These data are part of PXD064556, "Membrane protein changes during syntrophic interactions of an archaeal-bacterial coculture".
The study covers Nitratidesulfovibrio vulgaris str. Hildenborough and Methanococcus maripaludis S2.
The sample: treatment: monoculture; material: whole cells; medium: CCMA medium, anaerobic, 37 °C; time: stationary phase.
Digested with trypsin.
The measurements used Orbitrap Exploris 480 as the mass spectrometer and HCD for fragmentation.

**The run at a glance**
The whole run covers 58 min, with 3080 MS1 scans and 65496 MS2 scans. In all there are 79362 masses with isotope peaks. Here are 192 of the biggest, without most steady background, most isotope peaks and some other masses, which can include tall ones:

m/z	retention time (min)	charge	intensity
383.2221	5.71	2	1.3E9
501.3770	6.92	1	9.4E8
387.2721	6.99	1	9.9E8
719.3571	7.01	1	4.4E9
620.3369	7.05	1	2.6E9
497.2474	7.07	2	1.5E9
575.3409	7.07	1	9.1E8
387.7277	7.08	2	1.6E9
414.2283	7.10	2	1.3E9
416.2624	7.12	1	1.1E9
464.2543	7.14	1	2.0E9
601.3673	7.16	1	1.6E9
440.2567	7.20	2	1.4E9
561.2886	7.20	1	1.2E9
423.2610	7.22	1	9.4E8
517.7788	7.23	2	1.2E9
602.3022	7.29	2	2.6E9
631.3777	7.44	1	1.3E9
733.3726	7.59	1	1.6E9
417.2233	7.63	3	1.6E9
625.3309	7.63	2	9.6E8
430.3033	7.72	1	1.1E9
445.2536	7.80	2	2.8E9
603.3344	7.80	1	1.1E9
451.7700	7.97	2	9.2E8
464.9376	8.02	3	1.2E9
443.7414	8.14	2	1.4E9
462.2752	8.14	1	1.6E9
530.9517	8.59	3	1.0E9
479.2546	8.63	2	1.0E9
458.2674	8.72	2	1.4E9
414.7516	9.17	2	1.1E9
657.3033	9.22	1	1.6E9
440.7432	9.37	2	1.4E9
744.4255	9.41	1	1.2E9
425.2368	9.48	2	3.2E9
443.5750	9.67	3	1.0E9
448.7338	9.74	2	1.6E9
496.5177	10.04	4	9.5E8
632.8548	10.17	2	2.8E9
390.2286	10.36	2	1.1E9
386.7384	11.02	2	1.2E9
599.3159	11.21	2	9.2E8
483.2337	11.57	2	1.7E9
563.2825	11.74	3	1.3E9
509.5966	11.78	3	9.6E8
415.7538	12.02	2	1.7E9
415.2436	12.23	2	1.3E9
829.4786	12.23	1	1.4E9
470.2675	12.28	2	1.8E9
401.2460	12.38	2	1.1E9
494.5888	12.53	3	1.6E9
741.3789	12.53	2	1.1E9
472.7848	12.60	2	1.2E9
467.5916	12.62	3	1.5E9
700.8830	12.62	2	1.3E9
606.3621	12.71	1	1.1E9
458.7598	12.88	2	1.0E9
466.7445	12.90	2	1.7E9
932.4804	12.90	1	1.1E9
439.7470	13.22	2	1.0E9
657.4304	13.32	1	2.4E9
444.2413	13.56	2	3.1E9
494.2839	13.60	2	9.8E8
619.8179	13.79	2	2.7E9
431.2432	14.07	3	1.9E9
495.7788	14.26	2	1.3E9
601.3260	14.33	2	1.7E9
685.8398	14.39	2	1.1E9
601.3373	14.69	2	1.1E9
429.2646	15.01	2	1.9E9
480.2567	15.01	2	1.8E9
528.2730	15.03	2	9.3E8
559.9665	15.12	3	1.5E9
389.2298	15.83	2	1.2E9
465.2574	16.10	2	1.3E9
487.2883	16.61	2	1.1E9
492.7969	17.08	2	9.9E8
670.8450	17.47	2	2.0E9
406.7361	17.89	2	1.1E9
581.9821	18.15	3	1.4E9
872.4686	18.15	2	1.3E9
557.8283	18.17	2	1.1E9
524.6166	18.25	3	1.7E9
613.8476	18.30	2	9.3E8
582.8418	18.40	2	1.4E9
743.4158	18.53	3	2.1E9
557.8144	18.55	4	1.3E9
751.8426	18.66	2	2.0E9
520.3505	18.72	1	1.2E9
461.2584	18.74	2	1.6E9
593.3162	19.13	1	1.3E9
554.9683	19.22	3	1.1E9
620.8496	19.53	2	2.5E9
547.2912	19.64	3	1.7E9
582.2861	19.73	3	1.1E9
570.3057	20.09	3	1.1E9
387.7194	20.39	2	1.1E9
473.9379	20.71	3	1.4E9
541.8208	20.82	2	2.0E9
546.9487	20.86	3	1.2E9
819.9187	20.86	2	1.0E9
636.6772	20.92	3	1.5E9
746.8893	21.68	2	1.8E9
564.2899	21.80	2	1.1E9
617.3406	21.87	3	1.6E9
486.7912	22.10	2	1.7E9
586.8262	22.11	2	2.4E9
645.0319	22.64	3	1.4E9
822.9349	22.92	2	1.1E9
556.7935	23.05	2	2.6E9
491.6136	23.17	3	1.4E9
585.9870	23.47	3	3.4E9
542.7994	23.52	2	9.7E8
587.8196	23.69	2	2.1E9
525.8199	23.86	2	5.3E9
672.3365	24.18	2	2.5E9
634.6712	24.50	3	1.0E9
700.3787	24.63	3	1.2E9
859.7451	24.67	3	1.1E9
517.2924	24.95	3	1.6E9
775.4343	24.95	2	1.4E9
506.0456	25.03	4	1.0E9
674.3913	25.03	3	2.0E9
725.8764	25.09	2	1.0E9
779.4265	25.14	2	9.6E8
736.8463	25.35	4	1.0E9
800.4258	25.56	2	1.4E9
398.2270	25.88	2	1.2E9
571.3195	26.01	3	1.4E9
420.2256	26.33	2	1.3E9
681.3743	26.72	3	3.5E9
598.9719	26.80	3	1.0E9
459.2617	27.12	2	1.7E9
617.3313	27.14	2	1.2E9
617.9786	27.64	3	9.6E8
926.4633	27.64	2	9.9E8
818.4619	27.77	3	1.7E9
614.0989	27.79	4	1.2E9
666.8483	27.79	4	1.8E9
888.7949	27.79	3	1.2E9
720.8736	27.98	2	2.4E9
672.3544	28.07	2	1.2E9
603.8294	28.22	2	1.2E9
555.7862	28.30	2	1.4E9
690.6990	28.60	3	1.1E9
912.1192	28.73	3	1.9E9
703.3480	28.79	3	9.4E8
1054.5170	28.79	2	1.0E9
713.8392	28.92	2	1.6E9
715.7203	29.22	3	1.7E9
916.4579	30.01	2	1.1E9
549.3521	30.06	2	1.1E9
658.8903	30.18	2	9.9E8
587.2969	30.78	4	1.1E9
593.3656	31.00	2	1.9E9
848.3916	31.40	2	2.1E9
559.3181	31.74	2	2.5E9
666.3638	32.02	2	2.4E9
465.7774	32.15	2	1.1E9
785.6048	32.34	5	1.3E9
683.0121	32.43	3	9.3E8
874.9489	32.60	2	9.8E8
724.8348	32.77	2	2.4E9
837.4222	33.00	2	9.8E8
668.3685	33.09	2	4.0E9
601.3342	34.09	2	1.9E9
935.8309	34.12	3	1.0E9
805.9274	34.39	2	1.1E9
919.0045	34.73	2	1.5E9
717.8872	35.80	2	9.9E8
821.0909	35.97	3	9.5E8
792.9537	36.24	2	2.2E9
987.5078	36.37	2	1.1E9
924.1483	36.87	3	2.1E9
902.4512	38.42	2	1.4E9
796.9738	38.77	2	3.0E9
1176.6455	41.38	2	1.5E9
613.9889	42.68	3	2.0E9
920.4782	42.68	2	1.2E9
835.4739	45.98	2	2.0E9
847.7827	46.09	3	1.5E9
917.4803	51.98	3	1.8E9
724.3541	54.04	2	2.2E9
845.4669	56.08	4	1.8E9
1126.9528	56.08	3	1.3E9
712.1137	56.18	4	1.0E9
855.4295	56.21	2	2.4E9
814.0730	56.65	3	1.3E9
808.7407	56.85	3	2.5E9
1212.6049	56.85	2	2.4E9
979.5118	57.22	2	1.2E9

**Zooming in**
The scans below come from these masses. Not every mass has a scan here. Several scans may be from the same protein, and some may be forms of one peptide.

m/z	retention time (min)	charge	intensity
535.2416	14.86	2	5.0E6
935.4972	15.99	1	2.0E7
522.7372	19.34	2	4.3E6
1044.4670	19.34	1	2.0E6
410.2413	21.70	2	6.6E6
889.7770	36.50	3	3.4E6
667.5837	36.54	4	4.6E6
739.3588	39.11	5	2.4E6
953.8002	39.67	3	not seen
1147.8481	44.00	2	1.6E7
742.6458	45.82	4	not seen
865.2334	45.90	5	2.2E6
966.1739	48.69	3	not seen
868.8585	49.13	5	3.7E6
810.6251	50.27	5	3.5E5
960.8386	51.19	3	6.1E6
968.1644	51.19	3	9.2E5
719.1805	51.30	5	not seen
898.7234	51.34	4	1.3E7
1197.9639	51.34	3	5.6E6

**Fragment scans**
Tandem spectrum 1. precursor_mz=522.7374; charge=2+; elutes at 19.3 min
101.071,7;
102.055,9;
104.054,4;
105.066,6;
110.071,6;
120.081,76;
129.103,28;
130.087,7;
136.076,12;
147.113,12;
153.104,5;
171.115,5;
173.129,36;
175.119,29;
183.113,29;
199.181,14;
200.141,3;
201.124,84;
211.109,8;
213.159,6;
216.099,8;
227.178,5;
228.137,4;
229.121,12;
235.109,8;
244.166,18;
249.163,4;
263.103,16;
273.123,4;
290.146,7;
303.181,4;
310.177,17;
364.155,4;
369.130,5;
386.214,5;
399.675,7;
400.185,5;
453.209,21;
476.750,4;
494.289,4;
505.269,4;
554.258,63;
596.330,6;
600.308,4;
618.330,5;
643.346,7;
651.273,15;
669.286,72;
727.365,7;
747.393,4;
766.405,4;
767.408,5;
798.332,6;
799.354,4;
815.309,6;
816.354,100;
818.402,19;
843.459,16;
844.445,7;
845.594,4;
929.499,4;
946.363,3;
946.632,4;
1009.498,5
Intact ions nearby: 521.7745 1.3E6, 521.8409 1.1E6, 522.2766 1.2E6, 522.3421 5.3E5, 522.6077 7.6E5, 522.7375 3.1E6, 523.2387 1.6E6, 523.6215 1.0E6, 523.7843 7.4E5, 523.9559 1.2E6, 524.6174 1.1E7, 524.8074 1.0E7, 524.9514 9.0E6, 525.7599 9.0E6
Candidates, best first:
- EVFDTYDR	very high
Source protein: Gamma-glutamyl:cysteine ligase YbdK (ATP-grasp superfamily) (MMP0437, Q6M035)
Peaks accounted for:
102.055  a1
120.081  imm(F)
136.076  imm(Y)
175.119  y1
201.124  a2
211.109  b2-H2O
229.121  b2
235.109  internal-FD-CO
263.103  internal-FD
273.123  y2-NH3
290.146  y2
399.675  y6-H2O(2+)
453.209  y3
554.258  y4
651.273  y5-H2O
669.286  y5
816.354  y6

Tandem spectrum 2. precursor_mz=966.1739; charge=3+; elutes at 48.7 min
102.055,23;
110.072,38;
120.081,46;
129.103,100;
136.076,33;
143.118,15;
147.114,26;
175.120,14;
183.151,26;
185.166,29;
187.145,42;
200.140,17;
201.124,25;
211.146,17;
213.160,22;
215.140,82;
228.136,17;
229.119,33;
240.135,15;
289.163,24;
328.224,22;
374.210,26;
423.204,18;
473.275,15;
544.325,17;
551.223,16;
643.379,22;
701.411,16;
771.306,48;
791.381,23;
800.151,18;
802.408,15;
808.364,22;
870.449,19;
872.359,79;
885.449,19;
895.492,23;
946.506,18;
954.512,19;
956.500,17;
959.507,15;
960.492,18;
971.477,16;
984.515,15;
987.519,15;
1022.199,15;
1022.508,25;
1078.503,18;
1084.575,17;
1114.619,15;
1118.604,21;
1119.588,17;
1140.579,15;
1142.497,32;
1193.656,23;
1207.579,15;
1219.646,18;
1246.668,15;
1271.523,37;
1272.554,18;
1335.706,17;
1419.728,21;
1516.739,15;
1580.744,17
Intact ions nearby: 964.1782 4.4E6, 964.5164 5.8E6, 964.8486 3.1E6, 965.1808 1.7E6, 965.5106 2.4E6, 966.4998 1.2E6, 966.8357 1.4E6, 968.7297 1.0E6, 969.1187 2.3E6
Candidates, best first:
- TLLPYLVAVTASSPIVEGNVTGYM[Oxidation]DNR	high
Source protein: Gamma-glutamyl:cysteine ligase YbdK (ATP-grasp superfamily) (MMP0437, Q6M035)
Peaks accounted for:
102.055  imm(E)
136.076  imm(Y)
175.120  y1
187.145  a2
215.140  b2
289.163  y2
328.224  b3
374.210  internal-LPY
473.275  internal-PYLV
551.223  y4
643.379  internal-PYLVAV
771.306  y6
808.364  y7-CH4SO
872.359  y7
960.492  prec-NH3(3+)
1142.497  y10
1271.523  y11
1516.739  y14-CH4SO
1580.744  y14

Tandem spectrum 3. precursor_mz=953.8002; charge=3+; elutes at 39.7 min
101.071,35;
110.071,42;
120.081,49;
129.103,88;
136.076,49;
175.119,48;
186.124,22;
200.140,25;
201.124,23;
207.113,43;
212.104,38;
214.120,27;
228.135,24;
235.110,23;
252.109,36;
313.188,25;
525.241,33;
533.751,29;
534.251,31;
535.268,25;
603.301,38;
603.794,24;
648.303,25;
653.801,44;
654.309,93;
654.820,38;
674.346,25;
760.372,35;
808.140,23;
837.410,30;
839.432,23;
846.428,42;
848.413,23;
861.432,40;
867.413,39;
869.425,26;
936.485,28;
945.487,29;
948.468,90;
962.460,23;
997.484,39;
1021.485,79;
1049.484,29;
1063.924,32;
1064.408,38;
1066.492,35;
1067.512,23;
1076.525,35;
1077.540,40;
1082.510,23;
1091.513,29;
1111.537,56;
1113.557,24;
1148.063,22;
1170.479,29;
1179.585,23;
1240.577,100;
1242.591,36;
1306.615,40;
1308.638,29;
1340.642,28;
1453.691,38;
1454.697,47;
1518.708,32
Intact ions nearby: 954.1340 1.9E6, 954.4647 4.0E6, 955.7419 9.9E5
Candidates, best first:
- QHGWMNIQALQVNVEYSTEEDLVR	high
Source protein: Gamma-glutamyl:cysteine ligase YbdK (ATP-grasp superfamily) (MMP0437, Q6M035)
Peaks accounted for:
101.071  a1
110.071  imm(H)
136.076  imm(Y)
175.119  y1
313.188  internal-IQA
525.241  b9-NH3(2+)
533.751  b9(2+)
534.251  b9(2+) iso1
654.309  b11(2+)
760.372  y6
861.432  y7
867.413  b7
948.468  y8
1049.484  b9-NH3
1066.492  b9
1111.537  y9
1179.585  b10
1240.577  y10
1453.691  y12
1454.697  y12 iso1

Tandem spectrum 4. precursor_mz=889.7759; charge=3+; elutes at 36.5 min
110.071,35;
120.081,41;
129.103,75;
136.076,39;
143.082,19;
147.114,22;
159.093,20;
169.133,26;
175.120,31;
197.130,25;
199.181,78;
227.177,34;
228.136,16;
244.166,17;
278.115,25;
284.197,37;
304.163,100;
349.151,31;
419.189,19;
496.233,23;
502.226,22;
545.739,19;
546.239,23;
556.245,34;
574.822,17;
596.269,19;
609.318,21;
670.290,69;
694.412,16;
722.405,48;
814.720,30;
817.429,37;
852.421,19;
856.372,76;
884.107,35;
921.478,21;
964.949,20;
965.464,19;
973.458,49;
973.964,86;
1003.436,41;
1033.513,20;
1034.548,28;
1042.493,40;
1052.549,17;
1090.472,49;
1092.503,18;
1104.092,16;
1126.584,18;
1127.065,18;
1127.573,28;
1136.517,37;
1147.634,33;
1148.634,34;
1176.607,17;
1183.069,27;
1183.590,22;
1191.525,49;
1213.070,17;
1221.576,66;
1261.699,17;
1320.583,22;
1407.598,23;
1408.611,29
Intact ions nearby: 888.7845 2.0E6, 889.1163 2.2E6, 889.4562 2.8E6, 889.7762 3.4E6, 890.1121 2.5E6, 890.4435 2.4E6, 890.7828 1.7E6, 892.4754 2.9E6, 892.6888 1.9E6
Candidates, best first:
- LLGLGMHPTLNLSETSFWNHDER	very high
Source protein: Gamma-glutamyl:cysteine ligase YbdK (ATP-grasp superfamily) (MMP0437, Q6M035)
Peaks accounted for:
110.071  imm(H)
120.081  imm(F)
159.093  imm(W)
175.120  y1
199.181  a2
227.177  b2
228.136  internal-LN
284.197  b3
304.163  y2
419.189  y3
502.226  y7(2+)
545.739  y8(2+)
546.239  y8(2+) iso1
556.245  y4
596.269  y9(2+)
670.290  y5
694.412  a7
722.405  b7
856.372  y6
884.107  prec-NH3(3+)
964.949  y16-NH3(2+)
973.458  y16(2+)
973.964  y16(2+) iso1
1003.436  y7
1090.472  y8
1147.634  b11
1148.634  b11 iso1
1191.525  y9
1320.583  y10
1407.598  y11
1408.611  y11 iso1

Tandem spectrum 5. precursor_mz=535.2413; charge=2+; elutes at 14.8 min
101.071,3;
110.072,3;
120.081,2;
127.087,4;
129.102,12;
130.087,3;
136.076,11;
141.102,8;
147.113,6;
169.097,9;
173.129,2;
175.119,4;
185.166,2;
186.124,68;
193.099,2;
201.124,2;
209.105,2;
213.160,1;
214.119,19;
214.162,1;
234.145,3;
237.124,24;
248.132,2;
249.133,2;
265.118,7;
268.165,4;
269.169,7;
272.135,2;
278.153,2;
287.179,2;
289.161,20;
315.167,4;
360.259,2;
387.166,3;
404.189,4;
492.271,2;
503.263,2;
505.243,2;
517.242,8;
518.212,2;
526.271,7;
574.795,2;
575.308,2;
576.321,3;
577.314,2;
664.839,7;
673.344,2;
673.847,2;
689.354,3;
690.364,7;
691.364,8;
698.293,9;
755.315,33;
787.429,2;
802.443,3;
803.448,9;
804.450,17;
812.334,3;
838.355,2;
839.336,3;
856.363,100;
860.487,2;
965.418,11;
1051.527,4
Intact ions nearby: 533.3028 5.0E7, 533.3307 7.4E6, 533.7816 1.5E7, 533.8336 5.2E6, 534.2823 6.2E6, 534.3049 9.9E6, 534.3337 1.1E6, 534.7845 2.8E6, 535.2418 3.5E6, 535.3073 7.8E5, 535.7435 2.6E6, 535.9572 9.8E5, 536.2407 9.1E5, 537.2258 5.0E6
Candidates, best first:
- NVTGYMDNR	very high
Source protein: Gamma-glutamyl:cysteine ligase YbdK (ATP-grasp superfamily) (MMP0437, Q6M035)
Peaks accounted for:
136.076  imm(Y)
173.129  internal-VT-CO
175.119  y1
186.124  a2
201.124  internal-VT
214.119  b2
272.135  y2-NH3
289.161  y2
315.167  b3
387.166  y3-NH3
404.189  y3
517.242  b5-H2O
698.293  y5
755.315  y6
838.355  y7-H2O
839.336  y7-NH3
856.363  y7

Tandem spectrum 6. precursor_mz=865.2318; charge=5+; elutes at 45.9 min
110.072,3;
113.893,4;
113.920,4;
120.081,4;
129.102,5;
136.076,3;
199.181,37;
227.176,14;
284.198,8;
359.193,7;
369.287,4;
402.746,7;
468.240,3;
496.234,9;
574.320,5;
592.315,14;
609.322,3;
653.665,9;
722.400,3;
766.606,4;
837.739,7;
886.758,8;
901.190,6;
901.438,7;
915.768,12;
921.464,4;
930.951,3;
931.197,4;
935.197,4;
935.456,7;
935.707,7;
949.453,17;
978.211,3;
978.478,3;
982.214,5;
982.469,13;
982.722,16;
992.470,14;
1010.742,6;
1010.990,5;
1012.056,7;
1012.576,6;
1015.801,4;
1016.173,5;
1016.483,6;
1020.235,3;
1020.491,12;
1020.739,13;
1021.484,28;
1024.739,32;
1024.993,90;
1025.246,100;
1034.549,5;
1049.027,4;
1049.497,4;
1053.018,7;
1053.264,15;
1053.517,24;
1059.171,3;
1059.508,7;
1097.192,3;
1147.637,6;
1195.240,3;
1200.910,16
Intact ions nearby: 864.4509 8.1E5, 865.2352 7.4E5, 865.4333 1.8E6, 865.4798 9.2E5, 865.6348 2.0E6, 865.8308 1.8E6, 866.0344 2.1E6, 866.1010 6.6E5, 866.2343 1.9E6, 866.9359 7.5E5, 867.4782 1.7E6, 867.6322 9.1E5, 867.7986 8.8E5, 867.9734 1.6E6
Compared with scan 4, the neutral mass is about 1654.82 Da heavier. Shared peaks include that scan's b2, b3, b7 and b11.
Candidates, best first:
- LLGLGMHPTLNLSETSFWNHDEREVFDTYDRVFNLR	high
Source protein: Gamma-glutamyl:cysteine ligase YbdK (ATP-grasp superfamily) (MMP0437, Q6M035)
Peaks accounted for:
110.072  imm(H)
120.081  imm(F)
136.076  imm(Y)
199.181  a2
227.176  b2
284.198  b3
402.746  y6(2+)
574.320  b11(2+)
592.315  y9(2+)
653.665  y15(3+)
722.400  b7
837.739  y19(3+)
886.758  y20(3+)
915.768  y21(3+)
949.453  y22(3+)
992.470  y23(3+)
1021.484  y24(3+)
1059.171  y25(3+)
1059.508  y25(3+) iso1
1097.192  y26(3+)
1147.637  b11
1200.910  y29(3+)

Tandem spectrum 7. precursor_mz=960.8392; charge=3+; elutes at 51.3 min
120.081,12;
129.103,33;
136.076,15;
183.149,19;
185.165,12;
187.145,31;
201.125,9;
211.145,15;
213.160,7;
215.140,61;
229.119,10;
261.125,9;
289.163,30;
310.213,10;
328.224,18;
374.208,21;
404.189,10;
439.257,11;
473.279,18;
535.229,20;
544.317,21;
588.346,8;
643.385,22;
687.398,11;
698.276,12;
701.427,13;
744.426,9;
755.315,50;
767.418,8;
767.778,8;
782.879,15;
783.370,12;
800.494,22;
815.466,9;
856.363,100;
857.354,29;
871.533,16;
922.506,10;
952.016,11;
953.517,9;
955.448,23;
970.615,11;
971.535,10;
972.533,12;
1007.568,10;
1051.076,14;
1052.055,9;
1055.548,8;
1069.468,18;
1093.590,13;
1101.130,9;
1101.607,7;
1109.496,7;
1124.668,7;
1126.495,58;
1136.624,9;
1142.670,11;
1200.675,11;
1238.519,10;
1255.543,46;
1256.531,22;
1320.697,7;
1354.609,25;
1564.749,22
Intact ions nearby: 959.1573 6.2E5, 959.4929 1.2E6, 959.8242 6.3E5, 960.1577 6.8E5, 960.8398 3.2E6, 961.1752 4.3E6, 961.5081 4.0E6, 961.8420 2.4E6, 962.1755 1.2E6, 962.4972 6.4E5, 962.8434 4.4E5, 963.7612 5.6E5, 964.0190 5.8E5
Compared with scan 2, the neutral mass is about 16.00 Da lighter. Recurring here: scan 2's b2, b3 and y2. Shifted by that mass: scan 2's y4 to 535.229, y6 to 755.315, y7 to 856.363, y10 to 1126.495, y11 to 1255.543.
Candidates, best first:
- TLLPYLVAVTASSPIVEGNVTGYMDNR	very high
Source protein: Gamma-glutamyl:cysteine ligase YbdK (ATP-grasp superfamily) (MMP0437, Q6M035)
Peaks accounted for:
136.076  imm(Y)
183.149  internal-LP-CO
185.165  internal-LV-CO
187.145  a2
201.125  internal-VT
211.145  internal-LP
213.160  internal-LV
215.140  b2
229.119  internal-VE
261.125  internal-PY
289.163  y2
310.213  b3-H2O
328.224  b3
374.208  internal-LPY
404.189  y3
439.257  internal-PIVE
473.279  internal-PYLV
535.229  y4
544.317  internal-PYLVA
588.346  b5
643.385  internal-PYLVAV
701.427  b6
755.315  y6
782.879  y14(2+)
800.494  b7
856.363  y7
871.533  b8
1069.468  y9
1124.668  b11-H2O
1126.495  y10
1238.519  y11-NH3
1255.543  y11
1354.609  y12
1564.749  y14

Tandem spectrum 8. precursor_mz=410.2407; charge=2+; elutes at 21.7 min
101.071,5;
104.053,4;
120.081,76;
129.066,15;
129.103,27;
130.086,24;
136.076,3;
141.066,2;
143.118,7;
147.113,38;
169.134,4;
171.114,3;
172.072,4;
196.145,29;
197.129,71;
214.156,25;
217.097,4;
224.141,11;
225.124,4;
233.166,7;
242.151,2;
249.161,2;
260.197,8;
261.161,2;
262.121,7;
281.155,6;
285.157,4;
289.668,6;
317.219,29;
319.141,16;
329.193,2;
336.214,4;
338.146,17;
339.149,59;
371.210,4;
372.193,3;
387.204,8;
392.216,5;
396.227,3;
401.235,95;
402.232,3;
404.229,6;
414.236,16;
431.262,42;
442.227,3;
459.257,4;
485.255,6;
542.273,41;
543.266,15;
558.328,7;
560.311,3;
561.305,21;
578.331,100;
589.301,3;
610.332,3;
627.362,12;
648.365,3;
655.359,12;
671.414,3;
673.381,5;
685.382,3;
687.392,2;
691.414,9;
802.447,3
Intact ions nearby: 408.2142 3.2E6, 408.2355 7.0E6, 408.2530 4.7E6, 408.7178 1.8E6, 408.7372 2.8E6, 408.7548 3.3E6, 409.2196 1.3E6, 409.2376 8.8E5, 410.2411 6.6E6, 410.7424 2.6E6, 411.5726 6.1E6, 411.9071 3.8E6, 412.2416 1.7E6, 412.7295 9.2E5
Candidates, best first:
- QIFNGLK	very high
Source protein: Gamma-glutamyl:cysteine ligase YbdK (ATP-grasp superfamily) (MMP0437, Q6M035)
Peaks accounted for:
101.071  a1
120.081  imm(F)
129.103  y1-H2O
130.086  y1-NH3
143.118  internal-GL-CO
147.113  y1
171.114  internal-GL
172.072  internal-NG
214.156  a2
224.141  b2-H2O
225.124  b2-NH3
233.166  internal-IF-CO
242.151  b2
260.197  y2
261.161  internal-IF
262.121  internal-FN
281.155  y5-NH3(2+)
285.157  internal-NGL
289.668  y5(2+)
317.219  y3
319.141  internal-FNG
371.210  b3-H2O
372.193  b3-NH3
401.235  prec-H2O(2+)
414.236  y4-NH3
431.262  y4
485.255  b4-H2O
542.273  b5-H2O
561.305  y5-NH3
578.331  y5
655.359  b6-H2O
691.414  y6

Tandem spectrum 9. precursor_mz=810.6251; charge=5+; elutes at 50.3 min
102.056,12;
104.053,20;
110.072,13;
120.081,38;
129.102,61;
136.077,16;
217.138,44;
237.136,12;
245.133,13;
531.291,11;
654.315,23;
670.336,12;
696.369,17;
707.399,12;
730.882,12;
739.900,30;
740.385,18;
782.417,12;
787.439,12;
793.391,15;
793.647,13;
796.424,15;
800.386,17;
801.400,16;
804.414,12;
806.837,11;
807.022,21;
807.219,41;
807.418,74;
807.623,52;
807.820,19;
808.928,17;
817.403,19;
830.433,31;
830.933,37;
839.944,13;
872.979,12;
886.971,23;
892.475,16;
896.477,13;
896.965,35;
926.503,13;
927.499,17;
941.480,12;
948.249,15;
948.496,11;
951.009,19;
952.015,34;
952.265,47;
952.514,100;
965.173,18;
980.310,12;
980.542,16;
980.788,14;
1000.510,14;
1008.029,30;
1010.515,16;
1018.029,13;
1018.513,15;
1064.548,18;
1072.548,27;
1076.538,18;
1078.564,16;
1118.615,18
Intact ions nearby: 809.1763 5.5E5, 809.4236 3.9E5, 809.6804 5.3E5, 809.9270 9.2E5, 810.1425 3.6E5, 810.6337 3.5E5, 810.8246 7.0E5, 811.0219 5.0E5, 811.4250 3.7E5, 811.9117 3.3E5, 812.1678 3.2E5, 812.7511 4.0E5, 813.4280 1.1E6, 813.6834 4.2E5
Candidates, best first:
- HVIEFKPLNPSESISNLENQIFNGLKGFYEKTNNK	high
Source protein: Gamma-glutamyl:cysteine ligase YbdK (ATP-grasp superfamily) (MMP0437, Q6M035)
Peaks accounted for:
102.056  imm(E)
110.072  imm(H)
120.081  imm(F)
129.102  y1-H2O
136.077  imm(Y)
237.136  b2
245.133  y6(3+)
531.291  b14(3+)
696.369  b12(2+)
730.882  b13-H2O(2+)
739.900  b13(2+)
796.424  b14(2+)
807.022  prec-H2O(5+)
807.219  prec-NH3(5+)
807.418  prec-NH3(5+) iso1
807.623  prec-NH3(5+) iso2
807.820  prec-NH3(5+) iso3
830.433  y14(2+)
830.933  b15-H2O(2+)
839.944  b15(2+)
886.971  y15(2+)
896.965  b16(2+)
951.009  y16(2+)
1008.029  y17(2+)
1018.029  b18(2+)
1072.548  y18(2+)

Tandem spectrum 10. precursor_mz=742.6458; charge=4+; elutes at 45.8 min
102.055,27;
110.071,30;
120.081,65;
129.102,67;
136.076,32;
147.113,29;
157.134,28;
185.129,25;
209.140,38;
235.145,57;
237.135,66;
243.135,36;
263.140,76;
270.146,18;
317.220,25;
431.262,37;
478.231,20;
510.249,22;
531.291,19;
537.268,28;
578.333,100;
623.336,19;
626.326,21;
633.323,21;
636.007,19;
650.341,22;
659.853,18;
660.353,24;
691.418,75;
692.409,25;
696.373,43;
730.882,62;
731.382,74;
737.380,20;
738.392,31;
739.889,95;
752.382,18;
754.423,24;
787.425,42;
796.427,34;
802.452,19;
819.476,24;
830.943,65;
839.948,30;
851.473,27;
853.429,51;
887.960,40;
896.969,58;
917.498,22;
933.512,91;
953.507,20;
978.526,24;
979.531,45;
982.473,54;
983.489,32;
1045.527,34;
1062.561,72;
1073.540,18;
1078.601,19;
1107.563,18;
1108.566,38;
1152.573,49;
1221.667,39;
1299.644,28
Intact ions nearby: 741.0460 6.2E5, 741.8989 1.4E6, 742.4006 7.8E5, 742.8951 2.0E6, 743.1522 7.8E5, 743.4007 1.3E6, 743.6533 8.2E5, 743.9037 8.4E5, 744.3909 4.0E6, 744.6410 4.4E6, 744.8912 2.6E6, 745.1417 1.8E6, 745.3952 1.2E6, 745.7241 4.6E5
Against scan 9, this peptide measures about 1081.54 Da lighter. The peaks in common include scan 9's b2, b12(2+), b13(2+), b14(2+), b14(3+), b15(2+) and b16(2+).
Candidates, best first:
- HVIEFKPLNPSESISNLENQIFNGLK	very high
Source protein: Gamma-glutamyl:cysteine ligase YbdK (ATP-grasp superfamily) (MMP0437, Q6M035)
Peaks accounted for:
102.055  imm(E)
110.071  imm(H)
120.081  imm(F)
129.102  y1-H2O
147.113  y1
209.140  a2
237.135  b2
243.135  internal-IE
317.220  y3
431.262  y4
531.291  b14(3+)
578.333  y5
623.336  b11-NH3(2+)
626.326  b5
636.007  b17(3+)
691.418  y6
696.373  b12(2+)
730.882  b13-H2O(2+)
731.382  b13-NH3(2+)
738.392  prec-NH3(4+)
739.889  b13(2+)
754.423  b6
787.425  b14-H2O(2+)
796.427  b14(2+)
802.452  y7-NH3
819.476  y7
830.943  b15-H2O(2+)
839.948  b15(2+)
851.473  b7
853.429  y15(2+)
887.960  b16-H2O(2+)
896.969  b16(2+)
933.512  y8
953.507  b17(2+)
1045.527  y9-NH3
1062.561  y9
1078.601  b9
1107.563  y20(2+)
Apparently also in the isolation window: YVIEGALSIKDQF, 2+, precursor 741.90. Ions: b2 263.140, y4 537.268, b6 633.323, y6 737.380, y9 978.526

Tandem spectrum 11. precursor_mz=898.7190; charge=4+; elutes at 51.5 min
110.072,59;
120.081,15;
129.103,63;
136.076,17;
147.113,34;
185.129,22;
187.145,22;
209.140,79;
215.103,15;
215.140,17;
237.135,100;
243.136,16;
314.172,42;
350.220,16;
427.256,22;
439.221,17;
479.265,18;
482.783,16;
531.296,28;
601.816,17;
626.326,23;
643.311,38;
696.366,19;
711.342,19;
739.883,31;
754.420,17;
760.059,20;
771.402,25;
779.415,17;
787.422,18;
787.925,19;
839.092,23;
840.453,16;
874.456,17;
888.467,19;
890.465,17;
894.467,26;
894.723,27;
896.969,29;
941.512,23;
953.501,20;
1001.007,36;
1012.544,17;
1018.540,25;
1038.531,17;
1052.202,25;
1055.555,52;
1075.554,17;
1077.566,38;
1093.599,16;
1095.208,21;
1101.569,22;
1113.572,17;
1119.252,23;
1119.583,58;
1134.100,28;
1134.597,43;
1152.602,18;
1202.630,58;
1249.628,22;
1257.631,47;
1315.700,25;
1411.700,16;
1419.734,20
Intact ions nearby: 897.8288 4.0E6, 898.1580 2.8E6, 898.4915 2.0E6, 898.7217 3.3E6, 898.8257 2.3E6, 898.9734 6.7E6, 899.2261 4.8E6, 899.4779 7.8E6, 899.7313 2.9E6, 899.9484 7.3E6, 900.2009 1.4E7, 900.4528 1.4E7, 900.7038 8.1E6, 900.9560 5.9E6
Relative to scan 9, the neutral mass is about 457.24 Da lighter. Recurring here: scan 9's b2, b12(2+), b13(2+), b14(3+) and b16(2+). Shifted by that mass, divided by the ion's charge: scan 9's y14(2+) to 601.816 (y10(2+) here), y17(2+) to 779.415 (y13(2+) here).
Candidates, best first:
- HVIEFKPLNPSESISNLENQIFNGLKGFYEK	very high
Source protein: Gamma-glutamyl:cysteine ligase YbdK (ATP-grasp superfamily) (MMP0437, Q6M035)
Peaks accounted for:
110.072  imm(H)
120.081  imm(F)
129.103  y1-H2O
136.076  imm(Y)
147.113  y1
209.140  a2
215.140  internal-IE-CO
237.135  b2
243.136  internal-IE
350.220  b3
439.221  y3
479.265  b4
482.783  b8(2+)
531.296  b14(3+)
601.816  y10(2+)
626.326  b5
643.311  y5
696.366  b12(2+)
739.883  b13(2+)
754.420  b6
771.402  y6
779.415  y13(2+)
787.422  b14-H2O(2+)
787.925  b14-NH3(2+)
888.467  b16-NH3(2+)
894.467  prec-NH3(4+)
894.723  prec-NH3(4+) iso1
896.969  b16(2+)
941.512  y8
953.501  b17(2+)
1001.007  y17(2+)
1038.531  y27(3+)
1055.555  y9
1119.252  y29(3+)
1119.583  y29(3+) iso1
1202.630  y10
1257.631  y22(2+)
1315.700  y11
1419.734  y25(2+)

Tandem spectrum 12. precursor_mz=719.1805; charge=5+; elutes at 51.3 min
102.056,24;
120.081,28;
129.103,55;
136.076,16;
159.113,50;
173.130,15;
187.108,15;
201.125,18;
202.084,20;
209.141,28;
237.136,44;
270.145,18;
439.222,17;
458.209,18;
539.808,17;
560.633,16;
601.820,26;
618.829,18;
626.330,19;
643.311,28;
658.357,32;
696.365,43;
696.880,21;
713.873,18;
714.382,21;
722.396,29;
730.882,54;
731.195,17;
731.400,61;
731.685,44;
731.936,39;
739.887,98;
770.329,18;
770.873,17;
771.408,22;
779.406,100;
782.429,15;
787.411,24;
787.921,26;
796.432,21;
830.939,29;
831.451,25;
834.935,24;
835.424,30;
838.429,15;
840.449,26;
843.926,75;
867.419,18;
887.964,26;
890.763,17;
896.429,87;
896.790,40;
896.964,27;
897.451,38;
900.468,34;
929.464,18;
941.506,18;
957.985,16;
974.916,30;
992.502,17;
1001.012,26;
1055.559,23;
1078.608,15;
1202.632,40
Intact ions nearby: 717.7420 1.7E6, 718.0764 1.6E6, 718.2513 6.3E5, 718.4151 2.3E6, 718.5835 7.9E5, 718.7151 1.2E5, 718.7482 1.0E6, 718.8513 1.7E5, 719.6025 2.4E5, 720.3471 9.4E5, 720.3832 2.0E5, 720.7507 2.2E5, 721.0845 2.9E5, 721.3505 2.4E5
The same neutral mass as scan 11, in a different charge state and at about the same time. Shared peaks include that scan's y5, y6, y8, y9, y10, y10(2+), y13(2+) and y17(2+).
Candidates, best first:
- HVIEFKPLNPSESISNLENQIFNGLKGFYEK	very high
Source protein: Gamma-glutamyl:cysteine ligase YbdK (ATP-grasp superfamily) (MMP0437, Q6M035)
Peaks accounted for:
102.056  imm(E)
120.081  imm(F)
129.103  y1-H2O
136.076  imm(Y)
173.130  internal-SI-CO
201.125  internal-SI
202.084  internal-SN
209.141  a2
237.136  b2
439.222  y3
539.808  b9(2+)
601.820  y10(2+)
626.330  b5
643.311  y5
658.357  y11(2+)
696.365  b12(2+)
713.873  y12-NH3(2+)
722.396  y12(2+)
730.882  b13-H2O(2+)
739.887  b13(2+)
771.408  y6
779.406  y13(2+)
787.411  b14-H2O(2+)
787.921  b14-NH3(2+)
796.432  b14(2+)
830.939  b15-H2O(2+)
834.935  y14-H2O(2+)
835.424  y14-NH3(2+)
843.926  y14(2+)
887.964  b16-H2O(2+)
896.964  b16(2+)
900.468  y15(2+)
941.506  y8
992.502  y17-NH3(2+)
1001.012  y17(2+)
1055.559  y9
1078.608  b9
1202.632  y10

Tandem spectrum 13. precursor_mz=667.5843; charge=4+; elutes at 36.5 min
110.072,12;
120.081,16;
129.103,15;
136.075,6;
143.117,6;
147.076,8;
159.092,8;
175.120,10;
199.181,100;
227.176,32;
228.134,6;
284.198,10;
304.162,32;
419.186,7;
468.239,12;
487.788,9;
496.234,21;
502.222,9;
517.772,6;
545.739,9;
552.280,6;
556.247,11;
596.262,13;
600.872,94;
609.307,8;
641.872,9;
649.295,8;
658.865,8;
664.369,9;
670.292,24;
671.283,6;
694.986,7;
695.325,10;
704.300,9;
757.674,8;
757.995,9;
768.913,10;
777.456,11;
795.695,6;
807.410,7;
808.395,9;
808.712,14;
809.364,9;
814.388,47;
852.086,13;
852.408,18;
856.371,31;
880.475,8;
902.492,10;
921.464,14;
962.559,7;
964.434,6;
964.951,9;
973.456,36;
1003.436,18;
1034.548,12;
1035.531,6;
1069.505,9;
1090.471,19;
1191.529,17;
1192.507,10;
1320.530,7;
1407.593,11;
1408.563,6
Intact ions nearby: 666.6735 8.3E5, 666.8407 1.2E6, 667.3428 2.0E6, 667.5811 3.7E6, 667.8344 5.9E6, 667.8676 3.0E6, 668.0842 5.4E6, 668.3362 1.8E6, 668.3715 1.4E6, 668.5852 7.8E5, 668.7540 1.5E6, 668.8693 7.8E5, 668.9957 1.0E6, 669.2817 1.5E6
Same neutral mass as scan 4, in a different charge state and at about the same time. Shared peaks include that scan's y7, y7(2+), y8, y8(2+), y9, y9(2+), y11 and y16(2+).
Candidates, best first:
- LLGLGMHPTLNLSETSFWNHDER	very high
Source protein: Gamma-glutamyl:cysteine ligase YbdK (ATP-grasp superfamily) (MMP0437, Q6M035)
Peaks accounted for:
110.072  imm(H)
120.081  imm(F)
159.092  imm(W)
175.120  y1
199.181  a2
227.176  b2
228.134  internal-LN
284.198  b3
304.162  y2
419.186  y3
502.222  y7(2+)
545.739  y8(2+)
556.247  y4
596.262  y9(2+)
670.292  y5
694.986  y17(3+)
695.325  y17(3+) iso1
704.300  y11(2+)
757.674  y19(3+)
814.388  y21(3+)
852.086  y22(3+)
856.371  y6
902.492  b9-H2O
964.951  y16-NH3(2+)
973.456  y16(2+)
1003.436  y7
1090.471  y8
1191.529  y9
1407.593  y11

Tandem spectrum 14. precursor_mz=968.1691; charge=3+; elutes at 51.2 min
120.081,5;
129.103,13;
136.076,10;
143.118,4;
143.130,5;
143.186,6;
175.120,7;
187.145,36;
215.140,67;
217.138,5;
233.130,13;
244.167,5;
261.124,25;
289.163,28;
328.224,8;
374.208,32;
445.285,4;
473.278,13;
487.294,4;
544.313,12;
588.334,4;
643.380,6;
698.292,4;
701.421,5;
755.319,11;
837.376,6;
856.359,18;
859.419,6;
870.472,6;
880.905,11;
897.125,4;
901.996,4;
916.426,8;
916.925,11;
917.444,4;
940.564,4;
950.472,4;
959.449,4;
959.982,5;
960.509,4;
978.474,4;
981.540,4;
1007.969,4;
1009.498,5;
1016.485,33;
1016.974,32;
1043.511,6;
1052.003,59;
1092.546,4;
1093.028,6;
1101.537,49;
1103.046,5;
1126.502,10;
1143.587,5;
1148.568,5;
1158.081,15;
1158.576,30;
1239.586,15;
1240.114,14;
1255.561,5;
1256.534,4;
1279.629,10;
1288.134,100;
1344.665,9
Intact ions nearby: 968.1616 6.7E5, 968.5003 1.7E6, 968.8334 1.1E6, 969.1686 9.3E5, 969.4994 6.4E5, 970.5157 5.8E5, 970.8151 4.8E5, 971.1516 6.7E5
Compared with scan 7, the neutral mass is about 21.99 Da heavier. Shared peaks include that scan's b2, b3, b5, b6, y2, y6, y7 and y10.
Candidates, best first:
- TLLPYLVAVTASSPIVEGNVTGYMDNR with a sodium ion in place of a proton (+21.982 Da) (unlocalised)	high
Source protein: Gamma-glutamyl:cysteine ligase YbdK (ATP-grasp superfamily) (MMP0437, Q6M035)
Peaks accounted for:
136.076  imm(Y)
175.120  y1
187.145  a2
215.140  b2
233.130  internal-PY-CO
261.124  internal-PY
289.163  y2
328.224  b3
374.208  internal-LPY
473.278  internal-PYLV
487.294  internal-LLPY
544.313  internal-PYLVA
588.334  b5
643.380  internal-PYLVAV
698.292  y5
701.421  b6
755.319  y6
837.376  y15(2+)
856.359  y7
880.905  y16(2+)
916.426  y17(2+)
916.925  y17(2+) iso1
1007.969  y19-NH3(2+)
1016.485  y19(2+)
1052.003  y20(2+)
1093.028  y21-NH3(2+)
1101.537  y21(2+)
1126.502  y10
1158.081  y22(2+)
1158.576  y22(2+) iso1
1239.586  y23(2+)
1279.629  y24-NH3(2+)
1288.134  y24(2+)
1344.665  y25(2+)

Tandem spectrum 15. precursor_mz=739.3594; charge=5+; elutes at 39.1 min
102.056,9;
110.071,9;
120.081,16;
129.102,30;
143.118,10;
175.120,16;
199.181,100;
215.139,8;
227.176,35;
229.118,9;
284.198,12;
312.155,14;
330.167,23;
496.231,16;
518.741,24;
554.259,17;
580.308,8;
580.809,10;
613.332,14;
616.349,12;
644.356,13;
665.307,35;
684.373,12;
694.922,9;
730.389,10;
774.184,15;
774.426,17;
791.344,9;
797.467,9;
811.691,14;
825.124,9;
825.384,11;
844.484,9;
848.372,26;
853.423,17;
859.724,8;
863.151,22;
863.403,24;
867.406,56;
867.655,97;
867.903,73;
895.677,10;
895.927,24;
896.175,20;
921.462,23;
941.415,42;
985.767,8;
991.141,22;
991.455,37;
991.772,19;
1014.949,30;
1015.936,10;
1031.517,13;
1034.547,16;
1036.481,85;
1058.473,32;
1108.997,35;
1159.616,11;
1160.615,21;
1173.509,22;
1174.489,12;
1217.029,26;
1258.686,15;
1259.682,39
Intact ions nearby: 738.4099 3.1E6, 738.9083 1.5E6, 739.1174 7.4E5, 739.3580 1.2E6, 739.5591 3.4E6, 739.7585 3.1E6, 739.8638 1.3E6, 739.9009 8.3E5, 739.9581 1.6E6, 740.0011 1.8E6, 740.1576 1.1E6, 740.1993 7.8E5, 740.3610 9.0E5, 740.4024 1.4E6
Compared with scan 6, this peptide measures about 629.36 Da lighter. Shared peaks include scan 6's b2 and b3. Moved by the same mass, divided by the ion's charge: that scan's y24(3+) to 811.691 (y19(3+) here).
Candidates, best first:
- LLGLGMHPTLNLSETSFWNHDEREVFDTYDR	high
Source protein: Gamma-glutamyl:cysteine ligase YbdK (ATP-grasp superfamily) (MMP0437, Q6M035)
Peaks accounted for:
102.056  imm(E)
110.071  imm(H)
120.081  imm(F)
175.120  y1
199.181  a2
227.176  b2
284.198  b3
312.155  internal-LSE-H2O
330.167  internal-LSE
554.259  y4
665.307  y10(2+)
730.389  b14-NH3(2+)
791.344  y12(2+)
811.691  y19(3+)
848.372  y13(2+)
941.415  y14(2+)
1014.949  y15(2+)
1058.473  y16(2+)
1108.997  y17(2+)
1173.509  y18(2+)
1217.029  y19(2+)

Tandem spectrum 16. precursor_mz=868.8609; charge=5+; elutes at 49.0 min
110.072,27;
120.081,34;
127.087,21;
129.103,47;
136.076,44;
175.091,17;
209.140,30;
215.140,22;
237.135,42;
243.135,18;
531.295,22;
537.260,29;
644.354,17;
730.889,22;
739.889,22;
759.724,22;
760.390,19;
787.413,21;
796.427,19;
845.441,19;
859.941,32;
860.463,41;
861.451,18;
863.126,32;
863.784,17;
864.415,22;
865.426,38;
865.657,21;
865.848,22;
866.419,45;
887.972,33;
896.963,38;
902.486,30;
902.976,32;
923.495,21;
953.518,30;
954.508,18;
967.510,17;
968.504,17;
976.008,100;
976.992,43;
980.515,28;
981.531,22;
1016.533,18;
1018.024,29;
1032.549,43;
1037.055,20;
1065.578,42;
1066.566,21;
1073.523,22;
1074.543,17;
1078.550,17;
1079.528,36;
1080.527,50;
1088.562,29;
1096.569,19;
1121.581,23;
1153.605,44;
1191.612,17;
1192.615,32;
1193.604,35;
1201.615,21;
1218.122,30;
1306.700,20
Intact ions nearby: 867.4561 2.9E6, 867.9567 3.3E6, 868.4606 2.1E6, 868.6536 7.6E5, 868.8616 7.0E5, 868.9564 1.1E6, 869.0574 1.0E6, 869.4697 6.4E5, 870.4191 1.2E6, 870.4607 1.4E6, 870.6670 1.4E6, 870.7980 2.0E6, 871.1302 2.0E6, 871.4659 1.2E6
Relative to scan 9, the neutral mass is about 291.18 Da heavier. Recurring here: that scan's b2, b13(2+), b14(2+), b14(3+), b16(2+) and b18(2+). Moved by the same mass, divided by the ion's charge: that scan's y14(2+) to 976.008 (y16(2+) here), y15(2+) to 1032.549 (y17(2+) here), y17(2+) to 1153.605 (y19(2+) here), y18(2+) to 1218.122 (y20(2+) here).
Candidates, best first:
- HVIEFKPLNPSESISNLENQIFNGLKGFYEKTNNKYK	high
Source protein: Gamma-glutamyl:cysteine ligase YbdK (ATP-grasp superfamily) (MMP0437, Q6M035)
Peaks accounted for:
110.072  imm(H)
120.081  imm(F)
129.103  y1-H2O
136.076  imm(Y)
209.140  a2
215.140  internal-IE-CO
237.135  b2
243.135  internal-IE
531.295  b14(3+)
730.889  b13-H2O(2+)
739.889  b13(2+)
759.724  b20(3+)
760.390  y12(2+)
787.413  b14-H2O(2+)
796.427  b14(2+)
845.441  y14(2+)
887.972  b16-H2O(2+)
896.963  b16(2+)
902.486  y15(2+)
953.518  b17(2+)
967.510  y16-NH3(2+)
976.008  y16(2+)
1018.024  b18(2+)
1032.549  y17(2+)
1096.569  y18(2+)
1153.605  y19(2+)
1218.122  y20(2+)

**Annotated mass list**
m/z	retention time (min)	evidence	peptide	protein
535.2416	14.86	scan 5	NVTGYMDNR	Gamma-glutamyl:cysteine ligase YbdK (ATP-grasp superfamily) (Q6M035)
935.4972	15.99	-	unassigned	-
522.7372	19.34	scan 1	EVFDTYDR	Gamma-glutamyl:cysteine ligase YbdK (ATP-grasp superfamily) (Q6M035)
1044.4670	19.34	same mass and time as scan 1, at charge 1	EVFDTYDR	Gamma-glutamyl:cysteine ligase YbdK (ATP-grasp superfamily) (Q6M035)
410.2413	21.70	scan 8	QIFNGLK	Gamma-glutamyl:cysteine ligase YbdK (ATP-grasp superfamily) (Q6M035)
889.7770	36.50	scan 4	LLGLGMHPTLNLSETSFWNHDER	Gamma-glutamyl:cysteine ligase YbdK (ATP-grasp superfamily) (Q6M035)
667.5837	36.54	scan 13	LLGLGMHPTLNLSETSFWNHDER	Gamma-glutamyl:cysteine ligase YbdK (ATP-grasp superfamily) (Q6M035)
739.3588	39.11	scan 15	LLGLGMHPTLNLSETSFWNHDEREVFDTYDR	Gamma-glutamyl:cysteine ligase YbdK (ATP-grasp superfamily) (Q6M035)
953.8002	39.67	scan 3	QHGWMNIQALQVNVEYSTEEDLVR	Gamma-glutamyl:cysteine ligase YbdK (ATP-grasp superfamily) (Q6M035)
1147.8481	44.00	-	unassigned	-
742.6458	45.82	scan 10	HVIEFKPLNPSESISNLENQIFNGLK	Gamma-glutamyl:cysteine ligase YbdK (ATP-grasp superfamily) (Q6M035)
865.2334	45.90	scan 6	LLGLGMHPTLNLSETSFWNHDEREVFDTYDRVFNLR	Gamma-glutamyl:cysteine ligase YbdK (ATP-grasp superfamily) (Q6M035)
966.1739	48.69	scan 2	TLLPYLVAVTASSPIVEGNVTGYM[Oxidation]DNR	Gamma-glutamyl:cysteine ligase YbdK (ATP-grasp superfamily) (Q6M035)
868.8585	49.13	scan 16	HVIEFKPLNPSESISNLENQIFNGLKGFYEKTNNKYK	Gamma-glutamyl:cysteine ligase YbdK (ATP-grasp superfamily) (Q6M035)
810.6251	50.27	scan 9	HVIEFKPLNPSESISNLENQIFNGLKGFYEKTNNK	Gamma-glutamyl:cysteine ligase YbdK (ATP-grasp superfamily) (Q6M035)
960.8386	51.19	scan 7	TLLPYLVAVTASSPIVEGNVTGYMDNR	Gamma-glutamyl:cysteine ligase YbdK (ATP-grasp superfamily) (Q6M035)
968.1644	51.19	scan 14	TLLPYLVAVTASSPIVEGNVTGYMDNR, carrying a sodium ion in place of a proton (+21.982 Da) at an undetermined site	Gamma-glutamyl:cysteine ligase YbdK (ATP-grasp superfamily) (Q6M035)
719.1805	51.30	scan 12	HVIEFKPLNPSESISNLENQIFNGLKGFYEK	Gamma-glutamyl:cysteine ligase YbdK (ATP-grasp superfamily) (Q6M035)
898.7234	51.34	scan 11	HVIEFKPLNPSESISNLENQIFNGLKGFYEK	Gamma-glutamyl:cysteine ligase YbdK (ATP-grasp superfamily) (Q6M035)
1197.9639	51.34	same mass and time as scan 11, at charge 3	HVIEFKPLNPSESISNLENQIFNGLKGFYEK	Gamma-glutamyl:cysteine ligase YbdK (ATP-grasp superfamily) (Q6M035)

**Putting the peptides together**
- Scans 1, 2, 3, 4, 5, 6, 7, 8, 9, 10, 11, 12, 13, 14, 15 and 16: 12 peptides of Gamma-glutamyl:cysteine ligase YbdK (ATP-grasp superfamily) (MMP0437, Q6M035). These scans cover residues 50-146 and 153-179 of its 367 residues.